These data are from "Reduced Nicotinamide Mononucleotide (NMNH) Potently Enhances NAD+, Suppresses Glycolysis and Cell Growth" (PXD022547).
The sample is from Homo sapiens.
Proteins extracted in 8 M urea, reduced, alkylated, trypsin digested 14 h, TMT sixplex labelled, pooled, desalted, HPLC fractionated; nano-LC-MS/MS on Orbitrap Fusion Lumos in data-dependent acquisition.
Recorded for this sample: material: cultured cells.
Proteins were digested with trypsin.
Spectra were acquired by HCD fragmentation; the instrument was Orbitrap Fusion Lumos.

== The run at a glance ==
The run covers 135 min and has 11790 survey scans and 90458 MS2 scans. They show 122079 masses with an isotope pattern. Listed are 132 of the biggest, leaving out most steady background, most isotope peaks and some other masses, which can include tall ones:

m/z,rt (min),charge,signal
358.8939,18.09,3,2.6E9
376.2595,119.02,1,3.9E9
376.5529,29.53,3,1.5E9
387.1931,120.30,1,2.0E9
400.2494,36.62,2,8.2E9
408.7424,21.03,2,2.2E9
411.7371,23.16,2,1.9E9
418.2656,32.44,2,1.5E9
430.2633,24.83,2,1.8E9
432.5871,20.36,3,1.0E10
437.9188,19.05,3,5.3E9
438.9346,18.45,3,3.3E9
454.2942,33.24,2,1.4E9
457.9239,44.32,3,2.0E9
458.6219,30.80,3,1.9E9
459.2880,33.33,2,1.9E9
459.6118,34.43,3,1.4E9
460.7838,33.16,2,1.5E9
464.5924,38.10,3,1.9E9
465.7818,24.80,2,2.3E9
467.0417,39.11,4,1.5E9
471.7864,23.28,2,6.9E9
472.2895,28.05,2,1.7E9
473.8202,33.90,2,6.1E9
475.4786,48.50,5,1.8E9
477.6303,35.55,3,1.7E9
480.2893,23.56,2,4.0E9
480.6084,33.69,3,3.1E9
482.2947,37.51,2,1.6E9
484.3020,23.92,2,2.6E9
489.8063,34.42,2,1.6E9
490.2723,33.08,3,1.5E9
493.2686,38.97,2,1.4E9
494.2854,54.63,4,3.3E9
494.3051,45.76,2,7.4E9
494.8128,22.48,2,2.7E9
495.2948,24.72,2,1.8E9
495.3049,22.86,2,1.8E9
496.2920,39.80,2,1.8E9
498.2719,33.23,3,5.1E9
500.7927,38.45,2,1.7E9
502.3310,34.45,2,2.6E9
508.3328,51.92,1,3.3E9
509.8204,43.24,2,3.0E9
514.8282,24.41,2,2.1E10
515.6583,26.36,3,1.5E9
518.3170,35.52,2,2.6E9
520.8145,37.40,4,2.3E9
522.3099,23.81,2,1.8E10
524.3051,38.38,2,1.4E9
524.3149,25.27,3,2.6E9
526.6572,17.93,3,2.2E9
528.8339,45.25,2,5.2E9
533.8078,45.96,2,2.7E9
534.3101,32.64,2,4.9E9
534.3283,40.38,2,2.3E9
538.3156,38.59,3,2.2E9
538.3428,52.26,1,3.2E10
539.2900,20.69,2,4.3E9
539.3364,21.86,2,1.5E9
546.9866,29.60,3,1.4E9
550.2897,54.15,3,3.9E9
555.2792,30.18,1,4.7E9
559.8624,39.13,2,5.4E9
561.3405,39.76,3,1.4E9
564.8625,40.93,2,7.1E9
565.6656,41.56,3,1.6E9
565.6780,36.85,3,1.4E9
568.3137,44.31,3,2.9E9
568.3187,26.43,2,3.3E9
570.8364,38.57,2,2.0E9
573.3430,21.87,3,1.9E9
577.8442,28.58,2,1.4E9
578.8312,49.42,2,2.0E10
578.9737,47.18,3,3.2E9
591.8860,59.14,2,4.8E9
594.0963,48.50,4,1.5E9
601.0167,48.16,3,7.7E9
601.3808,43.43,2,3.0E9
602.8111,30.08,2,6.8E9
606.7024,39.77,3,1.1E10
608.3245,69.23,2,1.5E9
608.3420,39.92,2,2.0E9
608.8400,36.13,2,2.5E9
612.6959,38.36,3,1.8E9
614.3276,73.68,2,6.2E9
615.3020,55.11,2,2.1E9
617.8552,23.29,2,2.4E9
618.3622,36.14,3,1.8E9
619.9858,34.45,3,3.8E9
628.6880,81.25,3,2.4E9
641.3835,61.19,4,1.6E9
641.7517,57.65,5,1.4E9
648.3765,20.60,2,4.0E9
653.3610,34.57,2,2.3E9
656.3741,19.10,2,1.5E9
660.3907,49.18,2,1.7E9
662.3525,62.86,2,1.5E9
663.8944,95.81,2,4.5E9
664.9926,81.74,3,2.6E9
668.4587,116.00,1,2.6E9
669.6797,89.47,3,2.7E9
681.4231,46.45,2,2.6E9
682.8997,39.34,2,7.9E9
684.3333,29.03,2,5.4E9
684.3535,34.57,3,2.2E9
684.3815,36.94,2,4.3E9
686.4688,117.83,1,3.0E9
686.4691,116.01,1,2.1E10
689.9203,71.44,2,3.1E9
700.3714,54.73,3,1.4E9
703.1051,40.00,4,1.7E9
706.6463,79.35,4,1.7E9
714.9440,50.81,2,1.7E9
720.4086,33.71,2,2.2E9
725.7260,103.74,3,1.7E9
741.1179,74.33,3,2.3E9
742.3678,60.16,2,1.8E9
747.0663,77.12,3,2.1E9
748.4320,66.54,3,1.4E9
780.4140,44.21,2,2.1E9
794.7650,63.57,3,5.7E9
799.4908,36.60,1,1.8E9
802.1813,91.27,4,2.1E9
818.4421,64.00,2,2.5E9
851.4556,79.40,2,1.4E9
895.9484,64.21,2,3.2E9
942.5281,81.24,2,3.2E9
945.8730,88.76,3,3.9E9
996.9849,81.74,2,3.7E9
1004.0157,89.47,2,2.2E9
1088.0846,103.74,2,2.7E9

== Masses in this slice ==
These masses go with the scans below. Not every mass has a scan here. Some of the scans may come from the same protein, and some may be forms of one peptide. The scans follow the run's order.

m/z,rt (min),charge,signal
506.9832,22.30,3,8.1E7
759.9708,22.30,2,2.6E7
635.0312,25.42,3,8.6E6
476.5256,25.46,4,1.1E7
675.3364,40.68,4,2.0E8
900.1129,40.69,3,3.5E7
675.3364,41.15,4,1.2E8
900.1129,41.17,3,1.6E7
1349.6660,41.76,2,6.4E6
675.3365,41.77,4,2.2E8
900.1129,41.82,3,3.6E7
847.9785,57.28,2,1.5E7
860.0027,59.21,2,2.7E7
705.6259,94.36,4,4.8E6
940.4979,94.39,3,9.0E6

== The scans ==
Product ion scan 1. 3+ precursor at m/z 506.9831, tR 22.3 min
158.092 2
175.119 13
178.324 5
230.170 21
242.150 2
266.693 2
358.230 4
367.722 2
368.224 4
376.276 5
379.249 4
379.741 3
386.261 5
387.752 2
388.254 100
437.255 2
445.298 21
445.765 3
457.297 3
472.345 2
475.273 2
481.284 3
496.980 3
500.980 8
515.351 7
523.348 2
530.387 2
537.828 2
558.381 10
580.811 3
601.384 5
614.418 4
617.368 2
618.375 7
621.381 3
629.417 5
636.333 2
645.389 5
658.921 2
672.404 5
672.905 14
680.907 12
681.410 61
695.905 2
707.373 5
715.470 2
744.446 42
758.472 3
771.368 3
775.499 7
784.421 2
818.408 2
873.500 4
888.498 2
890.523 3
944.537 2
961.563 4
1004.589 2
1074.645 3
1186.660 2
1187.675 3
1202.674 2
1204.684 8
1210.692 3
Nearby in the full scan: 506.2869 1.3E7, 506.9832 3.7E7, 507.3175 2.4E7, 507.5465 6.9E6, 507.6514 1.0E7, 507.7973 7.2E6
Matched peaks: 158.092: y1-NH3 | 175.119: y1 | 230.170: tag ion | 266.693: y2++ | 379.249: y5-H2O++ | 379.741: y5-NH3++ | 388.254: y5++ | 437.255: y6-NH3++ | 445.298: b2 | 445.765: y6++ | 481.284: y7++ | 500.980: prec-H2O+++ | 515.351: y2-NH3 | 530.387: a3 | 537.828: y8++ | 558.381: b3 | 601.384: internal GSVK[TMT6plex] | 614.418: y3-NH3 | 629.417: b4 | 744.446: b5 | 758.472: y5-NH3 | 775.499: y5 | 873.500: y6-NH3 | 888.498: b7 | 890.523: y6 | 944.537: y7-NH3 | 961.563: y7 | 1074.645: y8
Possible identities: {"SK[TMT6plex]IADGSVK[TMT6plex]R": "99%"}

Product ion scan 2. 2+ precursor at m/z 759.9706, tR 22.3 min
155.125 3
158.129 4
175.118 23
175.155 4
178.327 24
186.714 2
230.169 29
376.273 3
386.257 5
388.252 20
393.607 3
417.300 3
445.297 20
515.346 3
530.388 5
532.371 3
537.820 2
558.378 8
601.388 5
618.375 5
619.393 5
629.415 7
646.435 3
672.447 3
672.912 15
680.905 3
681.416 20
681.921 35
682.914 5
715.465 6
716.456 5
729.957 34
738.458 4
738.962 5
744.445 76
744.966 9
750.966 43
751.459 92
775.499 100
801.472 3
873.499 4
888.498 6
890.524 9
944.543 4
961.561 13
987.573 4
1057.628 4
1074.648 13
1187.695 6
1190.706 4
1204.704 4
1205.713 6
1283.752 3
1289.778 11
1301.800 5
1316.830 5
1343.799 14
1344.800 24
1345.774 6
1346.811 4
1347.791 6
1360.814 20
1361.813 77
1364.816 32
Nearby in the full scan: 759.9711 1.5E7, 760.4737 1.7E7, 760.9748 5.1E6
The same neutral mass as scan 1, at another charge and at about the same time. The peaks in common include that scan's b7, y1, y5, y5++, y6, y7, y8 and y8++.
Matched peaks: 175.118: y1 | 230.169: tag ion | 388.252: y5++ | 417.300: a2 | 445.297: b2 | 515.346: y2-NH3 | 530.388: a3 | 532.371: y2 | 537.820: y8++ | 558.378: b3 | 601.388: internal GSVK[TMT6plex] | 629.415: b4 | 672.912: b9++ | 716.456: y9++ | 744.445: b5 | 750.966: prec-H2O++ | 751.459: prec-NH3++ | 775.499: y5 | 801.472: b6 | 873.499: y6-NH3 | 888.498: b7 | 890.524: y6 | 944.543: y7-NH3 | 961.561: y7 | 987.573: b8 | 1057.628: y8-NH3 | 1074.648: y8 | 1316.830: a9 | 1344.800: b9
Possible identities: {"SK[TMT6plex]IADGSVK[TMT6plex]R": "99%"}

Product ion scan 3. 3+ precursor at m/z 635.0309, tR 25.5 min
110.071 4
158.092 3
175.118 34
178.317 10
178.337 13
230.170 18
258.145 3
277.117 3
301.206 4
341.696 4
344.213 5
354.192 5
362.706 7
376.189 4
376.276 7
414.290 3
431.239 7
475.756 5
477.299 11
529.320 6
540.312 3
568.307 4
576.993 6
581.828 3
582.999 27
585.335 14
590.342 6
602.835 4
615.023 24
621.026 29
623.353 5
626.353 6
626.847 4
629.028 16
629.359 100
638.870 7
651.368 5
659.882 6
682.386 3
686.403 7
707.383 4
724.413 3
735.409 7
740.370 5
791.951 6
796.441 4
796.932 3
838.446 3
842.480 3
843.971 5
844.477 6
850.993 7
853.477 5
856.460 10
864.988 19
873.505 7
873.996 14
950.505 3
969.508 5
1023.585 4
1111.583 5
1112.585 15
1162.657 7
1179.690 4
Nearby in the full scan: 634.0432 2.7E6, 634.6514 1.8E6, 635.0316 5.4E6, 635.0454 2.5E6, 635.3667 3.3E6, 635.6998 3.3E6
Matched peaks: 110.071: Imm-H | 158.092: y1-NH3 | 175.118: y1 | 230.170: tag ion | 344.213: b1 | 354.192: b4-NH3++ | 362.706: b4++ | 431.239: b2 | 475.756: b6++ | 477.299: y8++ | 540.312: a3 | 568.307: b3 | 581.828: b8++ | 585.335: y5 | 590.342: y10++ | 629.028: prec-H2O+++ | 629.359: prec-NH3+++ | 651.368: b9-NH3++ | 659.882: b9++ | 707.383: b4-NH3 | 724.413: b4 | 735.409: b11-NH3++ | 791.951: b12-NH3++ | 856.460: b13-NH3++ | 864.988: b13++ | 950.505: b6 | 1162.657: b8 | 1179.690: y10
Possible identities: {"[TMT6plex]-NSHRPELVRPALER": "99%"}

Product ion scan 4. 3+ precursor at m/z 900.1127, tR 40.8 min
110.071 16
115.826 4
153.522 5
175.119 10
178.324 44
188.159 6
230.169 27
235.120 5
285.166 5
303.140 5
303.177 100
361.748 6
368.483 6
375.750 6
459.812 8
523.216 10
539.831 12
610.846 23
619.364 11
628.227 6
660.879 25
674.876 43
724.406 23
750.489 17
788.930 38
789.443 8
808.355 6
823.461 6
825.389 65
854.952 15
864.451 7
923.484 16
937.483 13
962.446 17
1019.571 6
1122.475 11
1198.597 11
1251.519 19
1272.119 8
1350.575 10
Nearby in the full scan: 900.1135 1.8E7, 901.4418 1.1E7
Matched peaks: 110.071: Imm-H | 175.119: y1 | 230.169: tag ion | 235.120: internal HP | 285.166: y2-H2O | 303.177: y2 | 375.750: b2++ | 523.216: internal PYFN[Deamidated] | 610.846: b6++ | 674.876: b7++ | 724.406: b8++ | 750.489: b2 | 788.930: b9++ | 808.355: y6-NH3 | 825.389: y6 | 937.483: b11++ | 962.446: y7 | 1122.475: y8 | 1198.597: b15++ | 1251.519: y9 | 1350.575: y10
Possible identities: {"[TMT6plex]-YK[TMT6plex]PVC[Carbamidomethyl]NQVEC[Carbamidomethyl]HPYFN[Deamidated]QR": "99%"}

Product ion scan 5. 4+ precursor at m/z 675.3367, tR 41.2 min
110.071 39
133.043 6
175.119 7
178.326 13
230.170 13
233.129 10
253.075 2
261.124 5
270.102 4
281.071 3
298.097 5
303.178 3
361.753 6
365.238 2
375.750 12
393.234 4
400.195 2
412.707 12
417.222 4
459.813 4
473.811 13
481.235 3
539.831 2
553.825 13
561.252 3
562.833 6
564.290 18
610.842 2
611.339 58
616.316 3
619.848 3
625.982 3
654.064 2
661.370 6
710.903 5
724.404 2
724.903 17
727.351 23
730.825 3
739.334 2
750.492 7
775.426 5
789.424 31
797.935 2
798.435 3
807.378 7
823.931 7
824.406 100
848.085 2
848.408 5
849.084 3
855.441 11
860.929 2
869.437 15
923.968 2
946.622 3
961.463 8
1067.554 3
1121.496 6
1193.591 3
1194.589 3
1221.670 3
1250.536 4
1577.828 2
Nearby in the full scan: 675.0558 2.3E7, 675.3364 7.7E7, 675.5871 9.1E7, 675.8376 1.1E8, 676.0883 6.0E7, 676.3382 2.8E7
Same neutral mass as scan 4, at another charge and at about the same time. A modification may sit on another residue here, which would move the fragments between the two sites. Recurring here: that scan's b2, b2++, y1 and y2.
Matched peaks: 110.071: Imm-H | 133.043: Imm-C(cam) | 175.119: y1 | 230.170: tag ion | 233.129: internal PY-CO | 261.124: internal PY | 270.102: internal C[Carbamidomethyl]H-CO | 298.097: internal C[Carbamidomethyl]H | 303.178: y2 | 365.238: a1 | 375.750: b2++ | 393.234: b1 | 400.195: y3-NH3 | 412.707: y6++ | 417.222: y3 | 473.811: b4++ | 481.235: y7++ | 553.825: b5++ | 561.252: y8++ | 564.290: y4 | 611.339: b6++ | 724.903: b8++ | 727.351: y5 | 730.825: y11-NH3++ | 739.334: y11++ | 750.492: b2 | 789.424: b9++ | 807.378: y6-NH3 | 824.406: y6 | 860.929: b10-NH3++ | 869.437: b10++ | 946.622: b4 | 961.463: y7 | 1121.496: y8 | 1221.670: b6 | 1250.536: y9 | 1577.828: b9
Possible identities: {"[TMT6plex]-YK[TMT6plex]PVC[Carbamidomethyl]N[Deamidated]QVEC[Carbamidomethyl]HPYFNQR": "99%"}

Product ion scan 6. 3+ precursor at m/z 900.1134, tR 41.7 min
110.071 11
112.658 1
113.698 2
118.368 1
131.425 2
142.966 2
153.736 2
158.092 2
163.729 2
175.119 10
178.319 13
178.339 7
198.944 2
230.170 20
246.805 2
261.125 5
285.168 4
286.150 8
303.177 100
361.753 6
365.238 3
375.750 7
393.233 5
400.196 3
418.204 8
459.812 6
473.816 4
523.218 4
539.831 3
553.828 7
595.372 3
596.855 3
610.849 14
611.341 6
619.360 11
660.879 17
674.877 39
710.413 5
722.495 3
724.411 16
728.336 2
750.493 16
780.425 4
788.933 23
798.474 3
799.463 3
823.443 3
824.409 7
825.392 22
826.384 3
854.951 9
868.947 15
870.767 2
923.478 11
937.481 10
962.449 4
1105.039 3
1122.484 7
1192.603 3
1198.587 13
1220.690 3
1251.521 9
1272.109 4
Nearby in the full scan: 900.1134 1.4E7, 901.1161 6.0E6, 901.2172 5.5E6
Same neutral mass as scan 5, in a different charge state and at about the same time. A modification may sit on another residue here, which would move the fragments between the two sites. Shared peaks include scan 5's b1, b2, b2++, b4++, b5++, y1 and y2.
Matched peaks: 110.071: Imm-H | 158.092: y1-NH3 | 175.119: y1 | 230.170: tag ion | 261.125: internal PY | 285.168: y2-H2O | 286.150: y2-NH3 | 303.177: y2 | 365.238: a1 | 375.750: b2++ | 393.233: b1 | 400.196: y3-H2O | 418.204: y3 | 473.816: b4++ | 523.218: internal PYFN[Deamidated] | 553.828: b5++ | 610.849: b6++ | 674.877: b7++ | 722.495: a2 | 724.411: b8++ | 728.336: y5 | 750.493: b2 | 780.425: b9-NH3++ | 788.933: b9++ | 825.392: y6 | 868.947: b10++ | 937.481: b11++ | 962.449: y7 | 1122.484: y8 | 1198.587: b15++ | 1220.690: b6 | 1251.521: y9
Possible identities: {"[TMT6plex]-YK[TMT6plex]PVC[Carbamidomethyl]NQVEC[Carbamidomethyl]HPYFN[Deamidated]QR": "99%"}

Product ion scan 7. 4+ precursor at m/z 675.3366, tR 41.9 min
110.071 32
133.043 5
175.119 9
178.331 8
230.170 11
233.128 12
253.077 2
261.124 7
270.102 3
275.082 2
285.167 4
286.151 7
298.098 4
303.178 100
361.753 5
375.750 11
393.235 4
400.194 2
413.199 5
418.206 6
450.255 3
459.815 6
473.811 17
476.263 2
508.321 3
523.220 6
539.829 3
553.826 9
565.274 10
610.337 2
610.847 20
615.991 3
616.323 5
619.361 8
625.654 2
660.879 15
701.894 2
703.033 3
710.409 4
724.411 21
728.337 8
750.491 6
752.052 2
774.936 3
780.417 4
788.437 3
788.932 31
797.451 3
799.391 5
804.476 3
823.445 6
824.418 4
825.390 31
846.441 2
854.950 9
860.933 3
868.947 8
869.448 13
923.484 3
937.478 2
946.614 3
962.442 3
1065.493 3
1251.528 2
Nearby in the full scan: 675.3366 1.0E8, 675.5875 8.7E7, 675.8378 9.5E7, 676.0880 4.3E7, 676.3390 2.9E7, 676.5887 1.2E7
Same precursor as scan 5. A modification may sit on another residue here, which would move the fragments between the two sites. Shared peaks include scan 5's b1, b2, b2++, b4, b4++, b5++, y1 and y2.
Matched peaks: 110.071: Imm-H | 133.043: Imm-C(cam) | 175.119: y1 | 230.170: tag ion | 233.128: internal PY-CO | 261.124: internal PY | 270.102: internal C[Carbamidomethyl]H-CO | 275.082: internal C[Carbamidomethyl]N | 285.167: y2-H2O | 286.151: y2-NH3 | 298.098: internal C[Carbamidomethyl]H | 303.178: y2 | 375.750: b2++ | 393.235: b1 | 400.194: y3-H2O | 413.199: y6++ | 418.206: y3 | 473.811: b4++ | 523.220: internal PYFN[Deamidated] | 553.826: b5++ | 565.274: y4 | 610.847: b6++ | 724.411: b8++ | 728.337: y5 | 750.491: b2 | 780.417: b9-NH3++ | 788.932: b9++ | 799.391: b15+++ | 825.390: y6 | 868.947: b10++ | 869.448: b10++ iso1 | 937.478: b11++ | 946.614: b4 | 962.442: y7 | 1251.528: y9
Possible identities: {"[TMT6plex]-YK[TMT6plex]PVC[Carbamidomethyl]NQVEC[Carbamidomethyl]HPYFN[Deamidated]QR": "99%"}

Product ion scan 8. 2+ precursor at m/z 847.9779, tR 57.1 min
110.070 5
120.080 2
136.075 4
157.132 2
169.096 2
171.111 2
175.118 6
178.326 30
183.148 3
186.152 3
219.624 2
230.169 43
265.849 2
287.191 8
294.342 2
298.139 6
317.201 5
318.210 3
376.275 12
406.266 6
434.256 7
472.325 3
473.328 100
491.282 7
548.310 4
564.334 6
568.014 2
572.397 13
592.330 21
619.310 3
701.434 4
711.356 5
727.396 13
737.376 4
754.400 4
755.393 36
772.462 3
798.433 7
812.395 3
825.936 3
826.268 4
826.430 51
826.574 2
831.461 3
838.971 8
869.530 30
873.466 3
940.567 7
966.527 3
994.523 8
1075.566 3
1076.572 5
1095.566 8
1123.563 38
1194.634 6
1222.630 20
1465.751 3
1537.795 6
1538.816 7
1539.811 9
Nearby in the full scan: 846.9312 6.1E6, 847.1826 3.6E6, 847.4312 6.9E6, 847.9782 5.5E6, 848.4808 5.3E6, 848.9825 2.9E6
Matched peaks: 120.080: Imm-F | 136.075: Imm-Y | 169.096: internal AP | 230.169: tag ion | 287.191: b1 | 298.139: internal PAE | 376.275: y1 | 406.266: a2 | 434.256: b2 | 473.328: y2 | 491.282: b3 | 564.334: a4 | 572.397: y3 | 592.330: b4 | 701.434: y4 | 727.396: a5 | 737.376: b5-H2O | 755.393: b5 | 798.433: a6 | 826.430: b6 | 838.971: prec-H2O++ | 869.530: y6 | 940.567: y7 | 966.527: a8 | 994.523: b8 | 1095.566: a9 | 1123.563: b9 | 1194.634: a10 | 1222.630: b10
Possible identities: {"[TMT6plex]-GFGTYAPAEVPK[TMT6plex]": "99%"}

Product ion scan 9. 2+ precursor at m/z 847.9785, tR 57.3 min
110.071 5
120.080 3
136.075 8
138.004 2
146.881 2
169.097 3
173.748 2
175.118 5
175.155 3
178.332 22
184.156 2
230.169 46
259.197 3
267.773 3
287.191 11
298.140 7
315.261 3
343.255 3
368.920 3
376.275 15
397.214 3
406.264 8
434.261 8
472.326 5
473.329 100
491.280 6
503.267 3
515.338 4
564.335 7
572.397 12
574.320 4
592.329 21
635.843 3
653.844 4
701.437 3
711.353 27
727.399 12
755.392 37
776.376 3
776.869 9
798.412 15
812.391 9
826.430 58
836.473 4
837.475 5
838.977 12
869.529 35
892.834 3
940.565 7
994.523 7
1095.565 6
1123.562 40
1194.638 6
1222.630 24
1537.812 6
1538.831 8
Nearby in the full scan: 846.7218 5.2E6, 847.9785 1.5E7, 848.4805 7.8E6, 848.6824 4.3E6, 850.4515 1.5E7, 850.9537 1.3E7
The same precursor as scan 8 and at about the same time. Recurring here: that scan's b9, b10, y1, y2, y3, y4, y6 and y7.
Matched peaks: 120.080: Imm-F | 136.075: Imm-Y | 169.097: internal AP | 230.169: tag ion | 259.197: a1 | 287.191: b1 | 298.140: internal PAE | 376.275: y1 | 406.264: a2 | 434.261: b2 | 473.329: y2 | 491.280: b3 | 564.335: a4 | 572.397: y3 | 574.320: b4-H2O | 592.329: b4 | 701.437: y4 | 727.399: a5 | 755.392: b5 | 826.430: b6 | 838.977: prec-H2O++ | 869.529: y6 | 940.565: y7 | 994.523: b8 | 1095.565: a9 | 1123.562: b9 | 1194.638: a10 | 1222.630: b10
Possible identities: {"[TMT6plex]-GFGTYAPAEVPK[TMT6plex]": "99%"}

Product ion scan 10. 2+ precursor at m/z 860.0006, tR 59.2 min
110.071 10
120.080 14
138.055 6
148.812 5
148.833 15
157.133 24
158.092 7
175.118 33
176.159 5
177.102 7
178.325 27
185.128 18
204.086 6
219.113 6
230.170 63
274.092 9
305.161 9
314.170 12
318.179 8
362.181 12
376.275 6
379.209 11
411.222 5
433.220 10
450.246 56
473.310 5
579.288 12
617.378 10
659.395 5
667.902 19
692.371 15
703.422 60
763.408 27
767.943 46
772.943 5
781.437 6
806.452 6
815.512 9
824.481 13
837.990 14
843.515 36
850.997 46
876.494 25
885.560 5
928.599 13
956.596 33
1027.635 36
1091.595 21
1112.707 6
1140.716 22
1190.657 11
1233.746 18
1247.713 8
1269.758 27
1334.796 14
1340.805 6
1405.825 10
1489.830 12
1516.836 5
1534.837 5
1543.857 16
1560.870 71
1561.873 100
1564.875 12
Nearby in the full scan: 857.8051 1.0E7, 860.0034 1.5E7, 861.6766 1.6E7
Matched peaks: 120.080: Imm-F | 157.133: a2 | 158.092: y1-NH3 | 175.118: y1 | 185.128: b2 | 230.170: tag ion | 305.161: y2-NH3 | 314.170: b3 | 362.181: y3-NH3 | 379.209: y3 | 433.220: y4-NH3 | 450.246: y4 | 579.288: y5 | 617.378: y9++ | 659.395: y10-NH3++ | 667.902: y10++ | 692.371: y6 | 703.422: y11++ | 763.408: y7 | 767.943: y12++ | 772.943: b13++ | 815.512: a6 | 824.481: y13++ | 843.515: b6 | 850.997: prec-H2O++ | 876.494: y8 | 928.599: a7 | 956.596: b7 | 1027.635: b8 | 1140.716: b9 | 1233.746: y9 | 1269.758: b10 | 1334.796: y10 | 1340.805: b11 | 1405.825: y11
Possible identities: {"ALEATK[TMT6plex]LAIEAGFR": "99%"}

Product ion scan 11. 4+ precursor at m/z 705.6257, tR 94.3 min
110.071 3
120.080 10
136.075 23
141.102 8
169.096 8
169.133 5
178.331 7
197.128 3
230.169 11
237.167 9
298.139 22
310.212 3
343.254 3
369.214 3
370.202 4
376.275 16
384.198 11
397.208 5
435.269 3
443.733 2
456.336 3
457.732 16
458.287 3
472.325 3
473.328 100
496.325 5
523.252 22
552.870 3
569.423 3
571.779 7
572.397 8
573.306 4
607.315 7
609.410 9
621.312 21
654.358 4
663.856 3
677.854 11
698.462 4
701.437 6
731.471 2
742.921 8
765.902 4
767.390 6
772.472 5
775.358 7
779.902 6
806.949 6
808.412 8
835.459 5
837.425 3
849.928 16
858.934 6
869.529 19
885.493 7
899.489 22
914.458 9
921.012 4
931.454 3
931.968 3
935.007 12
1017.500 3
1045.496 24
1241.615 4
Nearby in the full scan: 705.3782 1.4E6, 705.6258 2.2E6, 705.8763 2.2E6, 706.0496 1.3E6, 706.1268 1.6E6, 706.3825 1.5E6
Against scan 9, this peptide measures about 1124.53 Da heavier. Recurring here: that scan's y1, y2, y3, y4 and y6.
Matched peaks: 110.071: Imm-H | 120.080: Imm-F | 136.075: Imm-Y | 141.102: internal AP-CO | 169.096: internal AP | 169.133: internal PV-CO | 197.128: internal PV | 230.169: tag ion | 237.167: y2++ | 298.139: internal PAE | 310.212: internal PVL | 343.254: b1 | 376.275: y1 | 384.198: b5++ | 397.208: internal PAEV | 435.269: y6++ | 457.732: b6++ | 473.328: y2 | 523.252: b7++ | 571.779: b8++ | 572.397: y3 | 573.306: b3 | 621.312: b9++ | 677.854: b10++ | 701.437: y4 | 767.390: b5 | 772.472: y5 | 779.902: b12++ | 808.412: b13++ | 849.928: b14-H2O++ | 858.934: b14++ | 869.529: y6 | 914.458: b6 | 931.454: b15-H2O++ | 1017.500: a7 | 1045.496: b7 | 1241.615: b9
Possible identities: {"[TMT6plex]-LN[Deamidated]DGHFMPVLGFGTYAPAEVPK[TMT6plex]": "98%"}

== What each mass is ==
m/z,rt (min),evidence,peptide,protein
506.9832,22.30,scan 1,SK[TMT6plex]IADGSVK[TMT6plex]R,AKR1C1 (or a close relative)
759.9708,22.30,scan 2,SK[TMT6plex]IADGSVK[TMT6plex]R,AKR1C1 (or a close relative)
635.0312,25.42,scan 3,[TMT6plex]-NSHRPELVRPALER,AKR1C1 (or a close relative)
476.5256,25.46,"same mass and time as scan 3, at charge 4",[TMT6plex]-NSHRPELVRPALER,AKR1C1 (or a close relative)
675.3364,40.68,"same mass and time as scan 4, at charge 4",[TMT6plex]-YK[TMT6plex]PVC[Carbamidomethyl]NQVEC[Carbamidomethyl]HPYFN[Deamidated]QR,AKR1C1 (or a close relative)
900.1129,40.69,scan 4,[TMT6plex]-YK[TMT6plex]PVC[Carbamidomethyl]NQVEC[Carbamidomethyl]HPYFN[Deamidated]QR,AKR1C1 (or a close relative)
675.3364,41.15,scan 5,[TMT6plex]-YK[TMT6plex]PVC[Carbamidomethyl]N[Deamidated]QVEC[Carbamidomethyl]HPYFNQR,AKR1C1 (or a close relative)
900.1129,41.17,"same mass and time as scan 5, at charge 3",[TMT6plex]-YK[TMT6plex]PVC[Carbamidomethyl]N[Deamidated]QVEC[Carbamidomethyl]HPYFNQR,AKR1C1 (or a close relative)
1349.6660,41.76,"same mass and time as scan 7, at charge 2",[TMT6plex]-YK[TMT6plex]PVC[Carbamidomethyl]NQVEC[Carbamidomethyl]HPYFN[Deamidated]QR,AKR1C1 (or a close relative)
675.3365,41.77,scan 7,[TMT6plex]-YK[TMT6plex]PVC[Carbamidomethyl]NQVEC[Carbamidomethyl]HPYFN[Deamidated]QR,AKR1C1 (or a close relative)
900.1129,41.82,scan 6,[TMT6plex]-YK[TMT6plex]PVC[Carbamidomethyl]NQVEC[Carbamidomethyl]HPYFN[Deamidated]QR,AKR1C1 (or a close relative)
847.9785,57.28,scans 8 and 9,[TMT6plex]-GFGTYAPAEVPK[TMT6plex],AKR1C1 (or a close relative)
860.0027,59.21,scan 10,ALEATK[TMT6plex]LAIEAGFR,AKR1C1
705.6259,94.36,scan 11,[TMT6plex]-LN[Deamidated]DGHFMPVLGFGTYAPAEVPK[TMT6plex],AKR1C1 (or a close relative)
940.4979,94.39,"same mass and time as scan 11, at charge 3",[TMT6plex]-LN[Deamidated]DGHFMPVLGFGTYAPAEVPK[TMT6plex],AKR1C1 (or a close relative)

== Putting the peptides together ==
- Scans 1, 2, 3, 4, 5, 6, 7, 8, 9, 10 and 11: 6 peptides of Aldo-keto reductase family 1 member C1 (AKR1C1, Q04828). These scans cover residues 10-31, 34-47, 67-76, 88-101 and 184-200 of its 323 residues. 5 of the peptides could also come from a close relative.